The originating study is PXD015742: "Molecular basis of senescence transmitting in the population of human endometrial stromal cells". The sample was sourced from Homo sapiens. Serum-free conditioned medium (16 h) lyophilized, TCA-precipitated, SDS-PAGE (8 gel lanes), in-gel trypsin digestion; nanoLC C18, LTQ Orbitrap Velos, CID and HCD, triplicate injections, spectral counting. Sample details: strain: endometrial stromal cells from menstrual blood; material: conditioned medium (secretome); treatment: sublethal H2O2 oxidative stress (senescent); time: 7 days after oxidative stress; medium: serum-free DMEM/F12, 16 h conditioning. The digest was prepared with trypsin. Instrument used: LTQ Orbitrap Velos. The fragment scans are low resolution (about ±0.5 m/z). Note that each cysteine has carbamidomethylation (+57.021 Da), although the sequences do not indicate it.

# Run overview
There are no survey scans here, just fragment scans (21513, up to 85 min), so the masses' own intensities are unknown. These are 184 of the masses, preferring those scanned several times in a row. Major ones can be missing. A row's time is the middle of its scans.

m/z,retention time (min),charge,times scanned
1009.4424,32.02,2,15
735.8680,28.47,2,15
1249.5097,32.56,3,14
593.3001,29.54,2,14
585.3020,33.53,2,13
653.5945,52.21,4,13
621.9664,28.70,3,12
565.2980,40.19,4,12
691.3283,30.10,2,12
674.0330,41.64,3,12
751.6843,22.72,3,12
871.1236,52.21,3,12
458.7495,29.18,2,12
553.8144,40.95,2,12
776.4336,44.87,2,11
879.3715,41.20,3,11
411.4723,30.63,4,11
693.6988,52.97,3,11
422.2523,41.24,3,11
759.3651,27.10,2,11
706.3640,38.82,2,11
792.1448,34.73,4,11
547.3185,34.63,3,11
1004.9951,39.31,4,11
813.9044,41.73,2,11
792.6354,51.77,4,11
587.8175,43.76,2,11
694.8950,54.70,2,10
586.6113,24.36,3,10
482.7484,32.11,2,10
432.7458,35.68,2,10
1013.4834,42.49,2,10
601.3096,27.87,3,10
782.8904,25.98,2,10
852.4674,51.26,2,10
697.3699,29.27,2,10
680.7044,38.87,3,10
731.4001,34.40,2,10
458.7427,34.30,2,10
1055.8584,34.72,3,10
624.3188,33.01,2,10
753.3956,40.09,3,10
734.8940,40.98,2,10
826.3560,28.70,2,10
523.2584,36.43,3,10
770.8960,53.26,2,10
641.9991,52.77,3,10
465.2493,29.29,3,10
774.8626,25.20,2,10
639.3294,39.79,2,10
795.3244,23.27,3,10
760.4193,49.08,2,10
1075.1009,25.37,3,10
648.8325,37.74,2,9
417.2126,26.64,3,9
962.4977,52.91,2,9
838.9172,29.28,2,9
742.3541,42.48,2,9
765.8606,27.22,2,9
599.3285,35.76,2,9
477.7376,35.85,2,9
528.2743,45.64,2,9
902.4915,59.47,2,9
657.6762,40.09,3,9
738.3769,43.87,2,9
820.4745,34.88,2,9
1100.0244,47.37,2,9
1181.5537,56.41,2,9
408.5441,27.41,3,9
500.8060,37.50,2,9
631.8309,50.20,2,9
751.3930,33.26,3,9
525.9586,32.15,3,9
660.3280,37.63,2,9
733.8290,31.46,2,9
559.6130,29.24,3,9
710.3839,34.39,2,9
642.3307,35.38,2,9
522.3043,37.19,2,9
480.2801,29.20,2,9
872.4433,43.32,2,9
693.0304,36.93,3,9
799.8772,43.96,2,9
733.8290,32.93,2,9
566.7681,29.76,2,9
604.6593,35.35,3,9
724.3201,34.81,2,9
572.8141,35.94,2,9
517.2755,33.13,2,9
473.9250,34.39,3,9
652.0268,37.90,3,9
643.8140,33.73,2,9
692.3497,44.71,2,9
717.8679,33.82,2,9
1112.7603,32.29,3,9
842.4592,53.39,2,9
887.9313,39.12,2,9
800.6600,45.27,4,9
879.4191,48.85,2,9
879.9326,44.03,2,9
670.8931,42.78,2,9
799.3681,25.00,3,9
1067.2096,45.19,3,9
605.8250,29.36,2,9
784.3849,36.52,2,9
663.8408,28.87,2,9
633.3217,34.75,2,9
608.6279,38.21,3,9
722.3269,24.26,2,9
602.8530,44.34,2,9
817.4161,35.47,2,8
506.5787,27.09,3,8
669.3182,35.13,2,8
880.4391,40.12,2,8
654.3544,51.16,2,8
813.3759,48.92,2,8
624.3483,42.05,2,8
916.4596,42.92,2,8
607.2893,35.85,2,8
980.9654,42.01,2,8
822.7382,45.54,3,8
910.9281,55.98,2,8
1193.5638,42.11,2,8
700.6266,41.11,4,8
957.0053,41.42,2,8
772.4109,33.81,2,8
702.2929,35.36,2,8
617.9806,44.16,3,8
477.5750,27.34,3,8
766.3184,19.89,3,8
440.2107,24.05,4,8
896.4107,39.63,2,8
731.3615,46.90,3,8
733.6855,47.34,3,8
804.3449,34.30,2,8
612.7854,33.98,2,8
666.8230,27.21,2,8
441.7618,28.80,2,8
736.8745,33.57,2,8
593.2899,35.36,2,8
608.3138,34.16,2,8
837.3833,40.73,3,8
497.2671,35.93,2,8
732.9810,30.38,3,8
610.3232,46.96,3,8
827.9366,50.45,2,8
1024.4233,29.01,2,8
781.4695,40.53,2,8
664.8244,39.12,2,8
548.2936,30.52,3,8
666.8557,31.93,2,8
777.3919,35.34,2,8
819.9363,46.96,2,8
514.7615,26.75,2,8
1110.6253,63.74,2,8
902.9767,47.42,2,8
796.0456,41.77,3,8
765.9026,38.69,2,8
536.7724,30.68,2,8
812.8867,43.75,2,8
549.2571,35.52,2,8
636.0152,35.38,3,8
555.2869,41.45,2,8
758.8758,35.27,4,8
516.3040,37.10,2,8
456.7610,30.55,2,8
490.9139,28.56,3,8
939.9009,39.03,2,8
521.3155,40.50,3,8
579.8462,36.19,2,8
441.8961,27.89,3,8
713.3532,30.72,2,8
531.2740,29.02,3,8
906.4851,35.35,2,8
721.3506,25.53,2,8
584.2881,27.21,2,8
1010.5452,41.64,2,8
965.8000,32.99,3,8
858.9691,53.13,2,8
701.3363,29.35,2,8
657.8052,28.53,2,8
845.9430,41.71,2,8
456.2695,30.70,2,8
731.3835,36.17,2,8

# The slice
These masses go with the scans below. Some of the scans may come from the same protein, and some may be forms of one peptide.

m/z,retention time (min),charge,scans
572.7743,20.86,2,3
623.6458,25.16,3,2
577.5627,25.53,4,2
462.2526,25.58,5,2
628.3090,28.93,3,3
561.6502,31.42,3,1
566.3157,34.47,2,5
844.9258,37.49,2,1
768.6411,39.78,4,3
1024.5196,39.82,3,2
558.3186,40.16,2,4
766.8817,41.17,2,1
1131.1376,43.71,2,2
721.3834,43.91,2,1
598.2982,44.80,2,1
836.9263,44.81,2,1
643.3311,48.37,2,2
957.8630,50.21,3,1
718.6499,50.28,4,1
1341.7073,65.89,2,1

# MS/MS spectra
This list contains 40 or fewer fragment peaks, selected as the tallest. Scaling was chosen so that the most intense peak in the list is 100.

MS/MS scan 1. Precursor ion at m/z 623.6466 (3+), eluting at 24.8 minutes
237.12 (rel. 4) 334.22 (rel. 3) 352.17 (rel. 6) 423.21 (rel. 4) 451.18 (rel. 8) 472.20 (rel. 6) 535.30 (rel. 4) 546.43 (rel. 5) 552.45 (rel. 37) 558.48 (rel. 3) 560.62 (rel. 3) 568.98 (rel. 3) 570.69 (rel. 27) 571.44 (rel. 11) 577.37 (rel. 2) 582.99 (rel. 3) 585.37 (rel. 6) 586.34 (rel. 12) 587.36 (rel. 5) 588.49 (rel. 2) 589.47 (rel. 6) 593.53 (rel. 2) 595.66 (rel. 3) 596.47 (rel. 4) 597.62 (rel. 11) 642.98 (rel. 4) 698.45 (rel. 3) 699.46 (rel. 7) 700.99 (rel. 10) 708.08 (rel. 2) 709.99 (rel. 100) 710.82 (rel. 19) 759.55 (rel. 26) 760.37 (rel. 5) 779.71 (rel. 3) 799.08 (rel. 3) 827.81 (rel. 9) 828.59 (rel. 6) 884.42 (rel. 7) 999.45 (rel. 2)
Identified fragments: 472.20 is y3, 585.37 is y4, 698.45 is y5, 884.42 is y7, 999.45 is y8, 568.98 is y9(2+), 597.62 is y10(2+), 709.99 is y12(2+), 759.55 is y13(2+), 827.81 is y14(2+), 552.45 is y14(3+), 352.17 is b3, 451.18 is b4, 586.34 is b11(2+), 642.98 is b12(2+), 699.46 is b13(2+), 700.99 is y12-H2O(2+), 334.22 is b3-H2O
Peptide candidates:
  LTHVPQGHDGELLCHR, 99%
Protein: Epididymis-specific alpha-mannosidase (MAN2B2, Q9Y2E5)

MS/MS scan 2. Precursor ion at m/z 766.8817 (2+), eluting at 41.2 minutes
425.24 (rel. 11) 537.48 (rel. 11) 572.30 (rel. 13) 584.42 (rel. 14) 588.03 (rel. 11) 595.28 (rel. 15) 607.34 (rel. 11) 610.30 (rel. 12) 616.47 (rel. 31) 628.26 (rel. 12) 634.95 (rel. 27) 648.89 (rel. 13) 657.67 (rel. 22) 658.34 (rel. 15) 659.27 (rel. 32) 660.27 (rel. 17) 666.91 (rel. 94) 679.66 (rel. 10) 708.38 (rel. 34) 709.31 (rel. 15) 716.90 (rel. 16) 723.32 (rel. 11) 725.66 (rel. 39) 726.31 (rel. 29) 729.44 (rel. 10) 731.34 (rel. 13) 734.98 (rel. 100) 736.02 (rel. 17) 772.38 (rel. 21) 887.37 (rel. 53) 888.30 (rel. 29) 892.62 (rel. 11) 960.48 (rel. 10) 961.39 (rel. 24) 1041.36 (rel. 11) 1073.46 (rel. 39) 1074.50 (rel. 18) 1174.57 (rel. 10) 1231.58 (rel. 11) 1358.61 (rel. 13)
Identified fragments: 425.24 is y3, 572.30 is y4, 659.27 is y5, 772.38 is y6, 887.37 is y7, 1073.46 is y8, 537.48 is y8(2+), 1174.57 is y9, 588.03 is y9(2+), 1231.58 is y10, 616.47 is y10(2+), 666.91 is y11(2+), 723.32 is y12(2+), 961.39 is b9, 1358.61 is b12, 628.26 is b6-H2O, 660.27 is y5 isotope, 888.30 is y7 isotope, 1074.50 is y8 isotope
Peptide candidates:
  SLTGTWDLSM(+15.99)LHR, 99%
Protein: Epididymis-specific alpha-mannosidase (MAN2B2, Q9Y2E5)

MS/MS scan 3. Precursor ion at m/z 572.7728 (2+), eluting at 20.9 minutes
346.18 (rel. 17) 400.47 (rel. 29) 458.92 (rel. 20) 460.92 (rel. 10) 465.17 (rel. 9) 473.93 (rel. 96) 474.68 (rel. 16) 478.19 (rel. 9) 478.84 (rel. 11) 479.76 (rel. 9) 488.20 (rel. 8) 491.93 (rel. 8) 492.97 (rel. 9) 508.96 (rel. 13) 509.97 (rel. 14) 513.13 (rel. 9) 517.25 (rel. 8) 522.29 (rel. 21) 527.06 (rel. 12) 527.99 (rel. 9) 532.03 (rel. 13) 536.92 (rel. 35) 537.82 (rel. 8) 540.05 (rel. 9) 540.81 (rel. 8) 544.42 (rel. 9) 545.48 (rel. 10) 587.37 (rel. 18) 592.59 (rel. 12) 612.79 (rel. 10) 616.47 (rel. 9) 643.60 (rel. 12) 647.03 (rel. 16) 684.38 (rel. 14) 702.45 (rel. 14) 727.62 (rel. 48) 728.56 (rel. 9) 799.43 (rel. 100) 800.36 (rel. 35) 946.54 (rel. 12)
Identified fragments: 684.38 is y7, 799.43 is y8, 400.47 is y8(2+), 346.18 is y3 or b3, 800.36 is y8 isotope
Peptide candidates:
  (+42.01)-MGDDGSPPAKK, 95%
Protein: Ski-like protein (SKIL, P12757)

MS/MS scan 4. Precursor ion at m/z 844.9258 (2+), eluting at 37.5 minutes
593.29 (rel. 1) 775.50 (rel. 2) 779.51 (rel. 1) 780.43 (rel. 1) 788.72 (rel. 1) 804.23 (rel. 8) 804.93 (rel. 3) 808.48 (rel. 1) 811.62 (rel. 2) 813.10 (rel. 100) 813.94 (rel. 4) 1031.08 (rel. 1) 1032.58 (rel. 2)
Identified fragments: no ion series assigned
Peptide candidates: no peptide assigned

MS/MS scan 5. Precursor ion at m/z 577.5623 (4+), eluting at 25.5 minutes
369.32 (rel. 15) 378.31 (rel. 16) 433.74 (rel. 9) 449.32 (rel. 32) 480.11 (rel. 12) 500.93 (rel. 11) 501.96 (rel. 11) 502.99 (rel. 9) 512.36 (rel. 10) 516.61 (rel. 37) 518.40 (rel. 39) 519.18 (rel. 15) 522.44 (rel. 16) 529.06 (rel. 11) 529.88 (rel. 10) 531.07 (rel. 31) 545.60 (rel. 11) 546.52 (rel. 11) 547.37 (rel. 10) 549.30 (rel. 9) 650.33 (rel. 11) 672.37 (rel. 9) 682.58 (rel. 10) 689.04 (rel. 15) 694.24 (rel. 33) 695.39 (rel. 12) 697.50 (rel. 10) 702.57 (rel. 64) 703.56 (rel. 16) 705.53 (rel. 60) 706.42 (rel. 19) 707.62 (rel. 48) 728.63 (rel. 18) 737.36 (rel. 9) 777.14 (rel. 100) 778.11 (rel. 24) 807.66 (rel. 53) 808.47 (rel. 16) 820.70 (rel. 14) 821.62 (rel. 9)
Identified fragments: 480.11 is y4, 694.24 is y6, 728.63 is y14(2+), 777.14 is y15(2+), 518.40 is y15(3+), 820.70 is y16(2+), 378.31 is b7(2+), 702.57 is b14(2+), 807.66 is b16(2+) or y7, 695.39 is y6 isotope
Peptide candidates:
  HRGDTTSPSRPPGGPIITVHPK, 90%
Protein: Epididymis-specific alpha-mannosidase (MAN2B2, Q9Y2E5)

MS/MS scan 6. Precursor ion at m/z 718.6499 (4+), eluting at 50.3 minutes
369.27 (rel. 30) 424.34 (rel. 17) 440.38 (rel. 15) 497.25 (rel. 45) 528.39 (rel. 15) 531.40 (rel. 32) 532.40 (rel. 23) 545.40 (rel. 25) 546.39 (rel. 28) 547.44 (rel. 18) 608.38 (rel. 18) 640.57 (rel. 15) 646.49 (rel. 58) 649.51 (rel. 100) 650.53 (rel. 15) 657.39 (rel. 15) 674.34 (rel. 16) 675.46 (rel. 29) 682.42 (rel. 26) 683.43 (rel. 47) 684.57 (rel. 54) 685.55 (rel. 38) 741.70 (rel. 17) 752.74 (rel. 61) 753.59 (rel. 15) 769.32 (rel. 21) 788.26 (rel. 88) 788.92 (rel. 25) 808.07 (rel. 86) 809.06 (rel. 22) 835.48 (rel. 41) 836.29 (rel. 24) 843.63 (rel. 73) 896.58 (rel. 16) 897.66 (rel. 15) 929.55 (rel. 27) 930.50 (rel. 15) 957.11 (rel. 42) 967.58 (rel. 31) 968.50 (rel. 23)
Identified fragments: 369.27 is y3, 440.38 is y4, 497.25 is y5, 649.51 is y14(2+), 741.70 is y16(2+), 896.58 is b8, 967.58 is b9, 752.74 is b14(2+), 788.26 is b15(2+), 684.57 is b6 or y15(2+), 968.50 is b9 isotope
Peptide candidates:
  LLAEQEVLAPQVVLAPGGGAAYNLGAPPR, 90%
Protein: Lysosomal alpha-mannosidase (MAN2B1, O00754)

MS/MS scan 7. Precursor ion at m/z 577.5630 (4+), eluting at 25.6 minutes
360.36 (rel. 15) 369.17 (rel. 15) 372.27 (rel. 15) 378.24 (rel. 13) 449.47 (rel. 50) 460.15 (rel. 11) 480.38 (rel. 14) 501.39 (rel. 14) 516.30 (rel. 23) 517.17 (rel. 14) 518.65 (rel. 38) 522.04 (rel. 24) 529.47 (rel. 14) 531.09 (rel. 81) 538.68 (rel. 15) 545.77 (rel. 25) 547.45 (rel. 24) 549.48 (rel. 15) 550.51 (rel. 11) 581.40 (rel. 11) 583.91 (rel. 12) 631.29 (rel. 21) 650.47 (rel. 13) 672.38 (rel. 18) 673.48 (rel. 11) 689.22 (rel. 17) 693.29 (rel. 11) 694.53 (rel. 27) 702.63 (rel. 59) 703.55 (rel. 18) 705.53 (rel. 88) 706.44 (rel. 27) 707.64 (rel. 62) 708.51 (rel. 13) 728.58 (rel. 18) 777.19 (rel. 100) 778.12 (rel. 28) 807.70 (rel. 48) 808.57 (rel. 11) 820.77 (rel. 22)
Same precursor as scan 5 and at about the same time. Recurring here: that scan's b7(2+), b14(2+), y4, y6, y14(2+), y15(2+), y15(3+) and y16(2+).
Identified fragments: 480.38 is y4, 581.40 is y5, 694.53 is y6, 728.58 is y14(2+), 777.19 is y15(2+), 518.65 is y15(3+), 820.77 is y16(2+), 378.24 is b7(2+), 702.63 is b14(2+), 807.70 is b16(2+) or y7
Peptide candidates:
  HRGDTTSPSRPPGGPIITVHPK, 99%
Protein: Epididymis-specific alpha-mannosidase (MAN2B2, Q9Y2E5)

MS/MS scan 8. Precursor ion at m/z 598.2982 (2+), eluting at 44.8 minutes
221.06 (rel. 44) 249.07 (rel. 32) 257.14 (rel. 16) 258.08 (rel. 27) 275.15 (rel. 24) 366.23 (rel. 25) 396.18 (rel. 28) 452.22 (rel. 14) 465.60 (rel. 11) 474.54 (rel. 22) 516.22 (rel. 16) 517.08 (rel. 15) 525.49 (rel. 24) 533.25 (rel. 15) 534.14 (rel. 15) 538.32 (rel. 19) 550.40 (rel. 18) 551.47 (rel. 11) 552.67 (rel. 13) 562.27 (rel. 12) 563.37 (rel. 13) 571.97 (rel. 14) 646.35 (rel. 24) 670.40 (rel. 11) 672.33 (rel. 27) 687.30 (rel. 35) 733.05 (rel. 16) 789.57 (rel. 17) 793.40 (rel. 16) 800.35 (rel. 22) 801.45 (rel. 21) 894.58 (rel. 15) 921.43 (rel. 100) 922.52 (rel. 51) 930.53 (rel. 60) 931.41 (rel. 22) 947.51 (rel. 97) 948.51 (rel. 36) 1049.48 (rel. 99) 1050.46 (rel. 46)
Identified fragments: 275.15 is y2, 687.30 is y5, 800.35 is y6, 947.51 is y7, 249.07 is b2, 396.18 is b3, 646.35 is b5, 793.40 is b6, 921.43 is b7, 1049.48 is b8, 525.49 is b8(2+), 257.14 is y2-H2O, 258.08 is y2-NH3, 533.25 is y4-NH3, 221.06 is a2, 922.52 is b7 isotope, 948.51 is y7 isotope, 1050.46 is b8 isotope
Peptide candidates:
  TFFIHFQQQ, 99%
Protein: Epididymis-specific alpha-mannosidase (MAN2B2, Q9Y2E5)

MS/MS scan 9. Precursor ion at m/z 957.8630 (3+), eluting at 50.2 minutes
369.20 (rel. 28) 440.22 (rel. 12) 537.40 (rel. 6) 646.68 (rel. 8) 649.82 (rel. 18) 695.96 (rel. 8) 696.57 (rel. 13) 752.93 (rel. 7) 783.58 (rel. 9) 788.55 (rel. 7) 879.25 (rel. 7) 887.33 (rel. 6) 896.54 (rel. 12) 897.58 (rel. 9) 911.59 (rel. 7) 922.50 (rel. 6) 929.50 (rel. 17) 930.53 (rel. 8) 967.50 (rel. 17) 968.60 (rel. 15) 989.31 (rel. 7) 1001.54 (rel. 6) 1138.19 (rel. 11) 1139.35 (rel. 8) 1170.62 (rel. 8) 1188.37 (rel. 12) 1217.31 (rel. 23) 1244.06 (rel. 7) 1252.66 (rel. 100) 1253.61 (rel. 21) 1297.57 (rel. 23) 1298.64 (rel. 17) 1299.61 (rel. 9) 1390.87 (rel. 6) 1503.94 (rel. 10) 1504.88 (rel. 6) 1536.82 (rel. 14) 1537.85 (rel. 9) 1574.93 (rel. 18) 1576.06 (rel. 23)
The same neutral mass as scan 6, in a different charge state and at about the same time. Shared peaks include that scan's b8, b9, b14(2+), y3, y4 and y14(2+).
Identified fragments: 369.20 is y3, 440.22 is y4, 887.33 is y8, 1297.57 is y14, 649.82 is y14(2+), 896.54 is b8, 967.50 is b9, 1390.87 is b13, 695.96 is b13(2+), 1503.94 is b14, 752.93 is b14(2+), 1574.93 is b15, 922.50 is b19(2+), 1188.37 is b24(2+), 1252.66 is b26(2+), 537.40 is b5-H2O, 1298.64 is y14 isotope, 1504.88 is b14 isotope
Peptide candidates:
  LLAEQEVLAPQVVLAPGGGAAYNLGAPPR, 90%
Protein: Lysosomal alpha-mannosidase (MAN2B1, O00754)

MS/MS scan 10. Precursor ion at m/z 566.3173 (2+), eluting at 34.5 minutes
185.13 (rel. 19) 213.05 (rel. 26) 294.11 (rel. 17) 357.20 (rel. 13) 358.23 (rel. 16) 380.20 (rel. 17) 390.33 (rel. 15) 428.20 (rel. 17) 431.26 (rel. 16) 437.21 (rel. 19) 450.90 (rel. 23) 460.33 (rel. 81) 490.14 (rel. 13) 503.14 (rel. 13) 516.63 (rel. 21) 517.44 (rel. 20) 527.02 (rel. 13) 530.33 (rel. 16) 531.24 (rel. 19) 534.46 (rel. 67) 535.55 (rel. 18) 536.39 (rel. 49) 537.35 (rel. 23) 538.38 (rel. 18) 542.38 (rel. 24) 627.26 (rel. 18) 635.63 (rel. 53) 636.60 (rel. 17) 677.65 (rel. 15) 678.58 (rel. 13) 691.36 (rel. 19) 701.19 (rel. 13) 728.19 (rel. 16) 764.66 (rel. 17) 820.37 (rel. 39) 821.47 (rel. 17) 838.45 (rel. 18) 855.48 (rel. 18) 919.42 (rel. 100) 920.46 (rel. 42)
Identified fragments: 294.11 is y2, 431.26 is y3, 691.36 is y5, 820.37 is y6, 919.42 is y7, 460.33 is y7(2+), 213.05 is b2, 838.45 is b7, 185.13 is a2, 821.47 is y6 isotope, 920.46 is y7 isotope
Peptide candidates:
  VIVEM(+15.99)IHFK, 99%
Protein: Stanniocalcin-2 (STC2, O76061)

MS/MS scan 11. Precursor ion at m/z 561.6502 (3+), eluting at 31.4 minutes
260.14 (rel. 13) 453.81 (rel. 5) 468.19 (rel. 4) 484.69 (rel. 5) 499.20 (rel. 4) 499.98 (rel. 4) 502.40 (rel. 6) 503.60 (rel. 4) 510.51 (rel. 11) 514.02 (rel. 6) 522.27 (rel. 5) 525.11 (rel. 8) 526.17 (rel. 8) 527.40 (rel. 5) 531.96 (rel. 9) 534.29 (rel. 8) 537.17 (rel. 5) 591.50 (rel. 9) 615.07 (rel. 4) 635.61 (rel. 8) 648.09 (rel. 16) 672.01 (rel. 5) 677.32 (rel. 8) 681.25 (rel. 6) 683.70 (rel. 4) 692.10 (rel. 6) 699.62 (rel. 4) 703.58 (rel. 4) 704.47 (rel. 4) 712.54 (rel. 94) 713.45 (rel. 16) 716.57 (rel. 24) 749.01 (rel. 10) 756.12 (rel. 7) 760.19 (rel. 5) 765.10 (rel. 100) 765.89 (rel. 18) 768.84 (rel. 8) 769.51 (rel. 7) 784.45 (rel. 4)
Identified fragments: 260.14 is y2, 784.45 is y7, 591.50 is y10(2+), 648.09 is y11(2+), 716.57 is y12(2+), 765.10 is y13(2+), 510.51 is y13(3+), 502.40 is b5, 712.54 is b13(2+)
Peptide candidates:
  GPPHLQIRPPSQDLK, 90%
  DGSLELM(+15.99)VHRRLLK, 5%
Protein: Endoplasmic reticulum mannosyl-oligosaccharide 1,2-alpha-mannosidase (MAN1B1, Q9UKM7)

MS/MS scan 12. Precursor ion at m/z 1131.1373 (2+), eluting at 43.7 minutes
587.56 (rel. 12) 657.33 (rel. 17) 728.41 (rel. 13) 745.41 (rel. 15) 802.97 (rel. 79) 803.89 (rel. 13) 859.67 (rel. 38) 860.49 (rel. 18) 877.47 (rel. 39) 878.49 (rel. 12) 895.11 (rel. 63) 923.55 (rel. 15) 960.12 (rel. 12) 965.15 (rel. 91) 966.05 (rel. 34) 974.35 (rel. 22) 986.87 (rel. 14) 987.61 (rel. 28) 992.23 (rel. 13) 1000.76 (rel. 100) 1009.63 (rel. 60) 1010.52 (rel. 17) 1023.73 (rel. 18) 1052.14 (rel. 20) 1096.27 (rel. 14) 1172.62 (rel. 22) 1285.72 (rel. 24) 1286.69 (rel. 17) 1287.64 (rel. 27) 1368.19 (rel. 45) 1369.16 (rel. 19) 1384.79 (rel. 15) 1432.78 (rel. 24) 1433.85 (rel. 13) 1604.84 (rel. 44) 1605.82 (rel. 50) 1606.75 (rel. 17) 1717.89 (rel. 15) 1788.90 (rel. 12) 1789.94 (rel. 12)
Identified fragments: 657.33 is y7, 1287.64 is y13, 1384.79 is y14, 960.12 is y18(2+), 1052.14 is y20(2+), 877.47 is b8, 974.35 is b9, 1172.62 is b11, 1285.72 is b12, 1432.78 is b13, 745.41 is b14(2+), 1604.84 is b15, 802.97 is b15(2+), 1717.89 is b16, 859.67 is b16(2+), 895.11 is b17(2+), 923.55 is b18(2+), 1009.63 is b20(2+), 1788.90 is b17 or y17-NH3, 878.49 is b8 isotope, 1286.69 is b12 isotope, 1433.85 is b13 isotope, 1605.82 is b15 isotope
Peptide candidates:
  SALALQHRPVVLFGDLAGTAPK, 99%
Protein: Epididymis-specific alpha-mannosidase (MAN2B2, Q9Y2E5)

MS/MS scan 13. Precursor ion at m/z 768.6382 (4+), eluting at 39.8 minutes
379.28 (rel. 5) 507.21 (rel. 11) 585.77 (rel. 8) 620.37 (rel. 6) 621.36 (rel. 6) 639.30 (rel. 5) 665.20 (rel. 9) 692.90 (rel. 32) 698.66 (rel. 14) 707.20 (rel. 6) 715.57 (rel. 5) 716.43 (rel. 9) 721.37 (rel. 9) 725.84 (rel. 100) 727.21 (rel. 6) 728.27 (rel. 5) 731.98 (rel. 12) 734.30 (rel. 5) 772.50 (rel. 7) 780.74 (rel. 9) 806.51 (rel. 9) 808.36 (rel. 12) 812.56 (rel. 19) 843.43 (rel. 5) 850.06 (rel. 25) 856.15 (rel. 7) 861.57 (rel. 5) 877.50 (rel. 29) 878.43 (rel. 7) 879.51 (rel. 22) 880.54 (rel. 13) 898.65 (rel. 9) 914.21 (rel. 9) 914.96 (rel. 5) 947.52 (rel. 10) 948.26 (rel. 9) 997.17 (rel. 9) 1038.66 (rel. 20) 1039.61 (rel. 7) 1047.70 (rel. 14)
Identified fragments: 379.28 is y3, 507.21 is y4, 620.37 is y5, 721.37 is y6, 808.36 is y7, 879.51 is y8, 877.50 is b16(2+), 997.17 is b19(2+), 665.20 is b19(3+), 1047.70 is b20(2+), 731.98 is b21(3+), 898.65 is b26(3+), 947.52 is b27(3+), 861.57 is y8-H2O, 1038.66 is b20-H2O(2+), 692.90 is b20-H2O(3+), 725.84 is b21-H2O(3+), 698.66 is b13(2+) or b20(3+), 880.54 is y8 isotope
Peptide candidates:
  HYNIRPTAGAQEGTQEPAATVASTLQFGR, 90%
Protein: Epididymis-specific alpha-mannosidase (MAN2B2, Q9Y2E5)

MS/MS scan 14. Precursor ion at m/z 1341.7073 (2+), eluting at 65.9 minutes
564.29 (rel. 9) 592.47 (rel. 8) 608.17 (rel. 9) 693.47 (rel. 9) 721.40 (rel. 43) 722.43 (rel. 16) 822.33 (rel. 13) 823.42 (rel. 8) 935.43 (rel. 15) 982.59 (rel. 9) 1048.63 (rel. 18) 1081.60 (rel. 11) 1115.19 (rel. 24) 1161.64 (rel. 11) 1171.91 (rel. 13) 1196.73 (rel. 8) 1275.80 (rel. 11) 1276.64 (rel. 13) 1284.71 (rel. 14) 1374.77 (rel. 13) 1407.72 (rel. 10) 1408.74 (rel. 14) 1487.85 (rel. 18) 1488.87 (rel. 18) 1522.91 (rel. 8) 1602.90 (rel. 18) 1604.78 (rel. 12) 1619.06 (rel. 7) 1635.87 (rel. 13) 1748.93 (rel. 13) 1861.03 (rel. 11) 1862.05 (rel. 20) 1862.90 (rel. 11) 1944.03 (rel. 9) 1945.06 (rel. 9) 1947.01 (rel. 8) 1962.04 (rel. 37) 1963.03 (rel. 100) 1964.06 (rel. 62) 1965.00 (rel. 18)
Identified fragments: 822.33 is y7, 935.43 is y8, 1048.63 is y9, 1161.64 is y10, 1275.80 is y11, 1374.77 is y12, 1487.85 is y13, 1602.90 is y14, 1962.04 is y17, 592.47 is b5, 1407.72 is b12, 1861.03 is b16, 564.29 is a5, 693.47 is a6, 721.40 is b6 or y6, 1944.03 is y17-H2O or b17-H2O, 823.42 is y7 isotope, 1488.87 is y13 isotope
Peptide candidates:
  DLLLHEPYVDLVNLLLTCGEEVK, 99%
Protein: Stanniocalcin-2 (STC2, O76061)

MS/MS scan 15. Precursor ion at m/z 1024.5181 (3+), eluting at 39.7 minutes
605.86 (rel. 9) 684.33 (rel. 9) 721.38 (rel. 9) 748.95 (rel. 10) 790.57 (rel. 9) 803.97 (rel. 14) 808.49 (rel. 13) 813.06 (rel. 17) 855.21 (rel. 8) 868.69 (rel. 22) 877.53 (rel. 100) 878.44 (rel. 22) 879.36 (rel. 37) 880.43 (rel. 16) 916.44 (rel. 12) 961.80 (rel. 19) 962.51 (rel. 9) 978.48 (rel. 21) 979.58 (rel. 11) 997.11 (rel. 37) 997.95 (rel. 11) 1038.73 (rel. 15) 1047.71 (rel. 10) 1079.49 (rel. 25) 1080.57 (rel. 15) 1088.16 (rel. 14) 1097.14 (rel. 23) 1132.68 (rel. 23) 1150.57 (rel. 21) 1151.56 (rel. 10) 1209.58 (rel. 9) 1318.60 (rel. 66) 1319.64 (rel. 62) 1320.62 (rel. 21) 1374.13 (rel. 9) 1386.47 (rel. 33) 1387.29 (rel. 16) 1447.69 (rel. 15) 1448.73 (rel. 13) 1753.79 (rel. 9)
Same neutral mass as scan 13, at another charge and at about the same time. Recurring here: that scan's b16(2+), b19(2+), b20(2+), y6, y7 and y8.
Identified fragments: 721.38 is y6, 808.49 is y7, 879.36 is y8, 978.48 is y9, 1079.49 is y10, 1150.57 is y11, 1318.60 is y13, 1447.69 is y14, 1386.47 is y27(2+), 684.33 is b5, 1209.58 is b11, 748.95 is b14(2+), 813.06 is b15(2+), 1753.79 is b16, 877.53 is b16(2+), 961.80 is b18(2+), 997.11 is b19(2+), 1047.71 is b20(2+), 1097.14 is b21(2+), 1132.68 is b22(2+), 803.97 is b15-H2O(2+), 1088.16 is b21-H2O(2+), 880.43 is y8 isotope, 979.58 is y9 isotope, 1080.57 is y10 isotope, 1151.56 is y11 isotope, 1319.64 is y13 isotope, 1448.73 is y14 isotope
Peptide candidates:
  HYNIRPTAGAQEGTQEPAATVASTLQFGR, 90%
Protein: Epididymis-specific alpha-mannosidase (MAN2B2, Q9Y2E5)

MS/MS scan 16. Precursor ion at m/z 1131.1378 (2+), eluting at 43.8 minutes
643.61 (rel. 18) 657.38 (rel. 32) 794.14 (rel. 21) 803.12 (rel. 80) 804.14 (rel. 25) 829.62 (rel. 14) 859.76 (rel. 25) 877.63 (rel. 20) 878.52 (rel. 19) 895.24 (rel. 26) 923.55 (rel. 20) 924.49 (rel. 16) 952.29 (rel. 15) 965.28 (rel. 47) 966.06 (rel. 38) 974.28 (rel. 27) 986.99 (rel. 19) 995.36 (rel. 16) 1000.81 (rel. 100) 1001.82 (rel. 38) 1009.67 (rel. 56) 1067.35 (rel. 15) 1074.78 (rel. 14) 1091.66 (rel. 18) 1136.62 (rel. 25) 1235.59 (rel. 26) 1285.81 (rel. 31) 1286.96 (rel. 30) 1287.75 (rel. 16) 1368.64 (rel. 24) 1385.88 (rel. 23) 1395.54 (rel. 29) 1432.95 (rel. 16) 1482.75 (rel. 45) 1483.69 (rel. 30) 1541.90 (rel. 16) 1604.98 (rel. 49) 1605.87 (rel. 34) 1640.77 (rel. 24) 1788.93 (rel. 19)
Same precursor as scan 12 and at about the same time. Shared peaks include that scan's b8, b12, b13, b15, b15(2+), b18(2+), b20(2+) and y7.
Identified fragments: 657.38 is y7, 829.62 is y9, 877.63 is b8, 1285.81 is b12, 643.61 is b12(2+), 1432.95 is b13, 1604.98 is b15, 803.12 is b15(2+), 923.55 is b18(2+), 1009.67 is b20(2+), 859.76 is b16(2+) or b8-H2O, 974.28 is b19(2+) or b9, 1788.93 is b17 or y17-NH3, 1286.96 is b12 isotope, 1605.87 is b15 isotope
Peptide candidates:
  SALALQHRPVVLFGDLAGTAPK, 90%
Protein: Epididymis-specific alpha-mannosidase (MAN2B2, Q9Y2E5)

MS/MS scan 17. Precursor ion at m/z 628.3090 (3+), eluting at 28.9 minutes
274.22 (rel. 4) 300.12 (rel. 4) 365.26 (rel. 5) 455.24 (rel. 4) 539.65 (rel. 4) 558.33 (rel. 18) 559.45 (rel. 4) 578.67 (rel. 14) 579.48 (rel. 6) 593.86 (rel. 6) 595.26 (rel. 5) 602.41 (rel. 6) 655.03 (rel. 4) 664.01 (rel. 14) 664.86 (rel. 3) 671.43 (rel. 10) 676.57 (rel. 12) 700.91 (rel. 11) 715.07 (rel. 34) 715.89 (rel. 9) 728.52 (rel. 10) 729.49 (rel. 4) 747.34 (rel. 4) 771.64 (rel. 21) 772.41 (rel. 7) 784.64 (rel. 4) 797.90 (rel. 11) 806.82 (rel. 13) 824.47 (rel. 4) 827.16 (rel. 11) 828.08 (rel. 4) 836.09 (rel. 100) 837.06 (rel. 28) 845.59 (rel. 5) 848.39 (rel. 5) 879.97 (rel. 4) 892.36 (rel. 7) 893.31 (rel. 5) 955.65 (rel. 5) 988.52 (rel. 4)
Identified fragments: 274.22 is y2, 988.52 is y9, 715.07 is y13(2+), 771.64 is y14(2+), 836.09 is y15(2+), 892.36 is y16(2+), 455.24 is b4, 827.16 is y15-H2O(2+), 671.43 is b6 or y12(2+)
Peptide candidates:
  VLELSESHPDSGEQTVR, 90%
Protein: Platelet-derived growth factor receptor beta (PDGFRB, P09619)

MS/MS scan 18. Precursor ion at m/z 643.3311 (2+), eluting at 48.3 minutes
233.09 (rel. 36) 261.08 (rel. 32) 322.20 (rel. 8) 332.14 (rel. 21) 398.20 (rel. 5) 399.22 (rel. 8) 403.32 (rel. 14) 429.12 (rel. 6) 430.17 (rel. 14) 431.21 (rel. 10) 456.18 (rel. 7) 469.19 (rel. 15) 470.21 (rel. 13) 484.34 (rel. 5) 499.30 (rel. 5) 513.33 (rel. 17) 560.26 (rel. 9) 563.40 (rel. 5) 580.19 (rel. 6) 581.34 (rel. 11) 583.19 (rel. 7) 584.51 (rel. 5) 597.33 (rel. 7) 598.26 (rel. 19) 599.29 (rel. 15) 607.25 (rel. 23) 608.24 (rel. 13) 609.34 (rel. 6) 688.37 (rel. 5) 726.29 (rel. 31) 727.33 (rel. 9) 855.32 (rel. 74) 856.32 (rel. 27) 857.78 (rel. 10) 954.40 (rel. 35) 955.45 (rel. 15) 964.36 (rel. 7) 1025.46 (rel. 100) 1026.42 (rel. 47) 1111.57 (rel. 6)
Identified fragments: 322.20 is y2, 469.19 is y3, 598.26 is y4, 726.29 is y5, 855.32 is y6, 954.40 is y7, 1025.46 is y8, 513.33 is y8(2+), 261.08 is b2, 332.14 is b3, 431.21 is b4, 560.26 is b5, 688.37 is b6, 964.36 is b8, 1111.57 is b9, 580.19 is y4-H2O, 233.09 is a2, 403.32 is a4, 727.33 is y5 isotope, 856.32 is y6 isotope, 955.45 is y7 isotope, 1026.42 is y8 isotope
Peptide candidates:
  FIAVEQEFFR, 99%
Protein: Epididymis-specific alpha-mannosidase (MAN2B2, Q9Y2E5)

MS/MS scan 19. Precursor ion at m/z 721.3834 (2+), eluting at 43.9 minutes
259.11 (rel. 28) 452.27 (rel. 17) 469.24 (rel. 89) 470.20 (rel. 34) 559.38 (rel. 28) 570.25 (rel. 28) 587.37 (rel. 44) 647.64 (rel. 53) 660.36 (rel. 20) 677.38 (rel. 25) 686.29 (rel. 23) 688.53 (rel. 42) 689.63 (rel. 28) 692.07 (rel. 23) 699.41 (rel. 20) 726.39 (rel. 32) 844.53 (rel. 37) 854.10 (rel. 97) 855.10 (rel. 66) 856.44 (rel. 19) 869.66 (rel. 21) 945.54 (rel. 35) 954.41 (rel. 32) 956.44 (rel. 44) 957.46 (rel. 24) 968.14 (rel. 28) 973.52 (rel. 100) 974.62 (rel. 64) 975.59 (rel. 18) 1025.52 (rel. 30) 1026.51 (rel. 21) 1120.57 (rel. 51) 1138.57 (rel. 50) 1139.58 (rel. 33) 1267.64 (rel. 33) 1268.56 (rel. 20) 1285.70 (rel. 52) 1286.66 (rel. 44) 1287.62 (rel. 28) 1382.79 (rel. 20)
Relative to scan 18, this peptide measures about 156.10 Da heavier. Recurring here: that scan's y3, y5, y7 and y8. Shifted by that mass: that scan's b4 to 587.37 (b5 here), b6 to 844.53 (b7 here), b8 to 1120.57 (b9 here), b9 to 1267.64 (b10 here).
Identified fragments: 469.24 is y3, 726.39 is y5, 954.41 is y7, 1025.52 is y8, 1138.57 is y9, 1285.70 is y10, 587.37 is b5, 844.53 is b7, 973.52 is b8, 1120.57 is b9, 1267.64 is b10, 452.27 is y3-NH3, 699.41 is b6-NH3, 956.44 is b8-NH3, 559.38 is a5, 570.25 is b5-NH3 or y9(2+), 470.20 is y3 isotope, 957.46 is b8-NH3 isotope, 974.62 is b8 isotope, 1026.51 is y8 isotope, 1139.58 is y9 isotope, 1268.56 is b10 isotope, 1286.66 is y10 isotope
Peptide candidates:
  RFIAVEQEFFR, 99%
Protein: Epididymis-specific alpha-mannosidase (MAN2B2, Q9Y2E5)

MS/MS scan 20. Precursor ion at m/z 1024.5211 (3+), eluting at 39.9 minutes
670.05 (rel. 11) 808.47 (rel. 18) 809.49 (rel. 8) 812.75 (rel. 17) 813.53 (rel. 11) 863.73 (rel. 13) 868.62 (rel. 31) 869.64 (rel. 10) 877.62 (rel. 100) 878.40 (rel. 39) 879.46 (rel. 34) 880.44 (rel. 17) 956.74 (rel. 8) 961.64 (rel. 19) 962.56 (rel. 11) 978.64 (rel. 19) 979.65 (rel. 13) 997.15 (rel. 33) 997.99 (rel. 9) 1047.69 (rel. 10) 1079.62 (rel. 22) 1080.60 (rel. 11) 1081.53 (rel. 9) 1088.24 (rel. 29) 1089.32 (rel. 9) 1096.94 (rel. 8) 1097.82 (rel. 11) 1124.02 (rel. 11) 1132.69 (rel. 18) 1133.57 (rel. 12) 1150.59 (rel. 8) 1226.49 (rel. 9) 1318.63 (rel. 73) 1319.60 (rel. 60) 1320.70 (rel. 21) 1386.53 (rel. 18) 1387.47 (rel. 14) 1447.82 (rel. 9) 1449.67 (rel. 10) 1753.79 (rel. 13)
Same precursor as scan 15 and at about the same time. Recurring here: scan 15's y7, y8, y9, y10, y11, y13, y14 and y27(2+).
Identified fragments: 808.47 is y7, 879.46 is y8, 978.64 is y9, 1079.62 is y10, 1150.59 is y11, 1318.63 is y13, 1447.82 is y14, 1386.53 is y27(2+), 670.05 is b12(2+), 1753.79 is b16, 877.62 is b16(2+), 961.64 is b18(2+), 997.15 is b19(2+), 1047.69 is b20(2+), 1096.94 is b21(2+), 1132.69 is b22(2+), 1226.49 is b24(2+), 1449.67 is b28(2+), 868.62 is b16-H2O(2+), 1088.24 is b21-H2O(2+), 1124.02 is b22-NH3(2+) or b22-H2O(2+), 809.49 is y7 isotope, 880.44 is y8 isotope, 979.65 is y9 isotope, 1080.60 is y10 isotope, 1319.60 is y13 isotope
Peptide candidates:
  HYNIRPTAGAQEGTQEPAATVASTLQFGR, 90%
Protein: Epididymis-specific alpha-mannosidase (MAN2B2, Q9Y2E5)

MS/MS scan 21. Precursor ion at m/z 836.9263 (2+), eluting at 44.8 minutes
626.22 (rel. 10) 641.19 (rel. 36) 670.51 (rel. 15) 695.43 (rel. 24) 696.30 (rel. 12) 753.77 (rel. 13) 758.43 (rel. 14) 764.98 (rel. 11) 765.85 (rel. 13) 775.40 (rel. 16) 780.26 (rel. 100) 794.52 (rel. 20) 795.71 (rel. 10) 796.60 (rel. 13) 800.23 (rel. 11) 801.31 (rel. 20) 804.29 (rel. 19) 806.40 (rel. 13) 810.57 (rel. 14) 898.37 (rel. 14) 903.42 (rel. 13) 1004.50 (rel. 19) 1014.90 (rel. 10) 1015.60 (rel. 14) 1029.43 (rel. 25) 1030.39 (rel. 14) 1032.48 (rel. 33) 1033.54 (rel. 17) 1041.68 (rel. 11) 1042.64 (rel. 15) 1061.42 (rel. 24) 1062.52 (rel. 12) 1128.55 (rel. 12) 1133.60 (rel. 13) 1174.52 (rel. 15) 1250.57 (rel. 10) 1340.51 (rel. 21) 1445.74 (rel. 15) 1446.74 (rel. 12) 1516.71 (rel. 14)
Identified fragments: 641.19 is y5, 898.37 is y8, 1061.42 is y9, 1174.52 is y10, 1445.74 is y13, 1516.71 is y14, 775.40 is b7, 903.42 is b9, 1032.48 is b10, 1250.57 is b12, 758.43 is b7-NH3, 1004.50 is a10, 1033.54 is b10 isotope, 1062.52 is y9 isotope, 1446.74 is y13 isotope
Peptide candidates:
  RASALLYAGESMFTR, 99%
Protein: Epididymis-specific alpha-mannosidase (MAN2B2, Q9Y2E5)

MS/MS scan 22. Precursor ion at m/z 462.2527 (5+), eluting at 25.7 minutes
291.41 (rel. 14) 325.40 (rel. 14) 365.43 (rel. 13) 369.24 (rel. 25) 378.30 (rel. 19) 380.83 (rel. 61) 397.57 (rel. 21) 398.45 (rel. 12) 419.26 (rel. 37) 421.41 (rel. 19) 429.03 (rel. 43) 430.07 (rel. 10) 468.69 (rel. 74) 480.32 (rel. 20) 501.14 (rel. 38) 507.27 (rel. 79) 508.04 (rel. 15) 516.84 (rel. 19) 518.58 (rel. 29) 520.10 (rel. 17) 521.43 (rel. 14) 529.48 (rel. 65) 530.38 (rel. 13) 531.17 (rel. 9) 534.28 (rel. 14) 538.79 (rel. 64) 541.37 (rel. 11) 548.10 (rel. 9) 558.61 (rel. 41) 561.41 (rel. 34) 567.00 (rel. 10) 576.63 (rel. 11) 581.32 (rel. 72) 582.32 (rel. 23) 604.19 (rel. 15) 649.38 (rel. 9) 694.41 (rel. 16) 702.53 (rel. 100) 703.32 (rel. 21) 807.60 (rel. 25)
The same neutral mass as scan 7, in a different charge state and at about the same time. Shared peaks include scan 7's b7(2+), b14(2+), y4, y5, y6 and y15(3+).
Identified fragments: 480.32 is y4, 581.32 is y5, 291.41 is y5(2+), 694.41 is y6, 558.61 is y11(2+), 518.58 is y15(3+), 378.30 is b7(2+), 702.53 is b14(2+), 468.69 is b14(3+), 501.14 is b15(3+), 538.79 is b16(3+), 807.60 is y7 or b16(2+), 582.32 is y5 isotope
Peptide candidates:
  HRGDTTSPSRPPGGPIITVHPK, 99%
Protein: Epididymis-specific alpha-mannosidase (MAN2B2, Q9Y2E5)

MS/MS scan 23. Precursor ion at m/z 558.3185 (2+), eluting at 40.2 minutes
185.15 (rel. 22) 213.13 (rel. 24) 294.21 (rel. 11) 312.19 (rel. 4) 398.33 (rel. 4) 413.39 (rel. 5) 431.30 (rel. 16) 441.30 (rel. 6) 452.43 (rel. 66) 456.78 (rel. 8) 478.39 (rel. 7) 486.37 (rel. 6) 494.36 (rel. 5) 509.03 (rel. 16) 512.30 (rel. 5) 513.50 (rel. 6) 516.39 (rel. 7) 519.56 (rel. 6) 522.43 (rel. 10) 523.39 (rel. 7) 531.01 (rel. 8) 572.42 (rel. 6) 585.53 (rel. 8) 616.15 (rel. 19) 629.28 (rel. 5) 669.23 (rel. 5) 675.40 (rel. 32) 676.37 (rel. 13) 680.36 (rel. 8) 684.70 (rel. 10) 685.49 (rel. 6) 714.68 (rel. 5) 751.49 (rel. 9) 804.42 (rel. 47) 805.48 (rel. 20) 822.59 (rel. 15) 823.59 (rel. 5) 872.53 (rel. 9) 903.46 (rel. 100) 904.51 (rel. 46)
Against scan 10, the neutral mass is about 16.00 Da lighter. Shared peaks include scan 10's b2 and y3. Shifted by that mass, divided by the ion's charge: scan 10's b7 to 822.59, y5 to 675.40, y6 to 804.42, y7 to 903.46, y7(2+) to 452.43.
Identified fragments: 431.30 is y3, 675.40 is y5, 804.42 is y6, 903.46 is y7, 452.43 is y7(2+), 509.03 is y8(2+), 213.13 is b2, 312.19 is b3, 441.30 is b4, 572.42 is b5, 822.59 is b7, 185.15 is a2, 294.21 is y2 or b3-H2O, 676.37 is y5 isotope, 805.48 is y6 isotope, 823.59 is b7 isotope, 904.51 is y7 isotope
Peptide candidates:
  VIVEMIHFK, 99%
Protein: Stanniocalcin-2 (STC2, O76061)

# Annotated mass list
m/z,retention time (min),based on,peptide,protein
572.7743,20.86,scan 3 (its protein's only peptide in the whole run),(+42.01)-MGDDGSPPAKK,SKIL (rests on one peptide)
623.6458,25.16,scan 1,LTHVPQGHDGELLCHR,MAN2B2
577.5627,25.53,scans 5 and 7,HRGDTTSPSRPPGGPIITVHPK,MAN2B2
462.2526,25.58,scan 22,HRGDTTSPSRPPGGPIITVHPK,MAN2B2
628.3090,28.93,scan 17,VLELSESHPDSGEQTVR,PDGFRB
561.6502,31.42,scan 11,GPPHLQIRPPSQDLK,MAN1B1
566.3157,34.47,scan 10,VIVEM(+15.99)IHFK,STC2
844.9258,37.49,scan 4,no label,-
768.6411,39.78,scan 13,HYNIRPTAGAQEGTQEPAATVASTLQFGR,MAN2B2
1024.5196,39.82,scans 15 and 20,HYNIRPTAGAQEGTQEPAATVASTLQFGR,MAN2B2
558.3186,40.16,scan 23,VIVEMIHFK,STC2
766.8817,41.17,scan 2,SLTGTWDLSM(+15.99)LHR,MAN2B2
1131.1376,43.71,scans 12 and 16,SALALQHRPVVLFGDLAGTAPK,MAN2B2
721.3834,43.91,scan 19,RFIAVEQEFFR,MAN2B2
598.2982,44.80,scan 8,TFFIHFQQQ,MAN2B2
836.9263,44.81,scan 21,RASALLYAGESMFTR,MAN2B2
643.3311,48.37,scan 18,FIAVEQEFFR,MAN2B2
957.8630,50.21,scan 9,LLAEQEVLAPQVVLAPGGGAAYNLGAPPR,MAN2B1
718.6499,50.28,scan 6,LLAEQEVLAPQVVLAPGGGAAYNLGAPPR,MAN2B1
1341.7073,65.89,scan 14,DLLLHEPYVDLVNLLLTCGEEVK,STC2

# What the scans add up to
- Scans 1, 2, 5, 7, 8, 12, 13, 15, 16, 18, 19, 20, 21 and 22: 9 peptides of Epididymis-specific alpha-mannosidase (MAN2B2, Q9Y2E5). These scans cover residues 71-81, 374-388, 539-567, 684-699, 838-859, 954-966, 976-997 and 1001-1009 of its 1009 residues.
- Scans 10, 14 and 23: 2 peptides of Stanniocalcin-2 (STC2, O76061). These scans cover residues 155-186 of its 302 residues.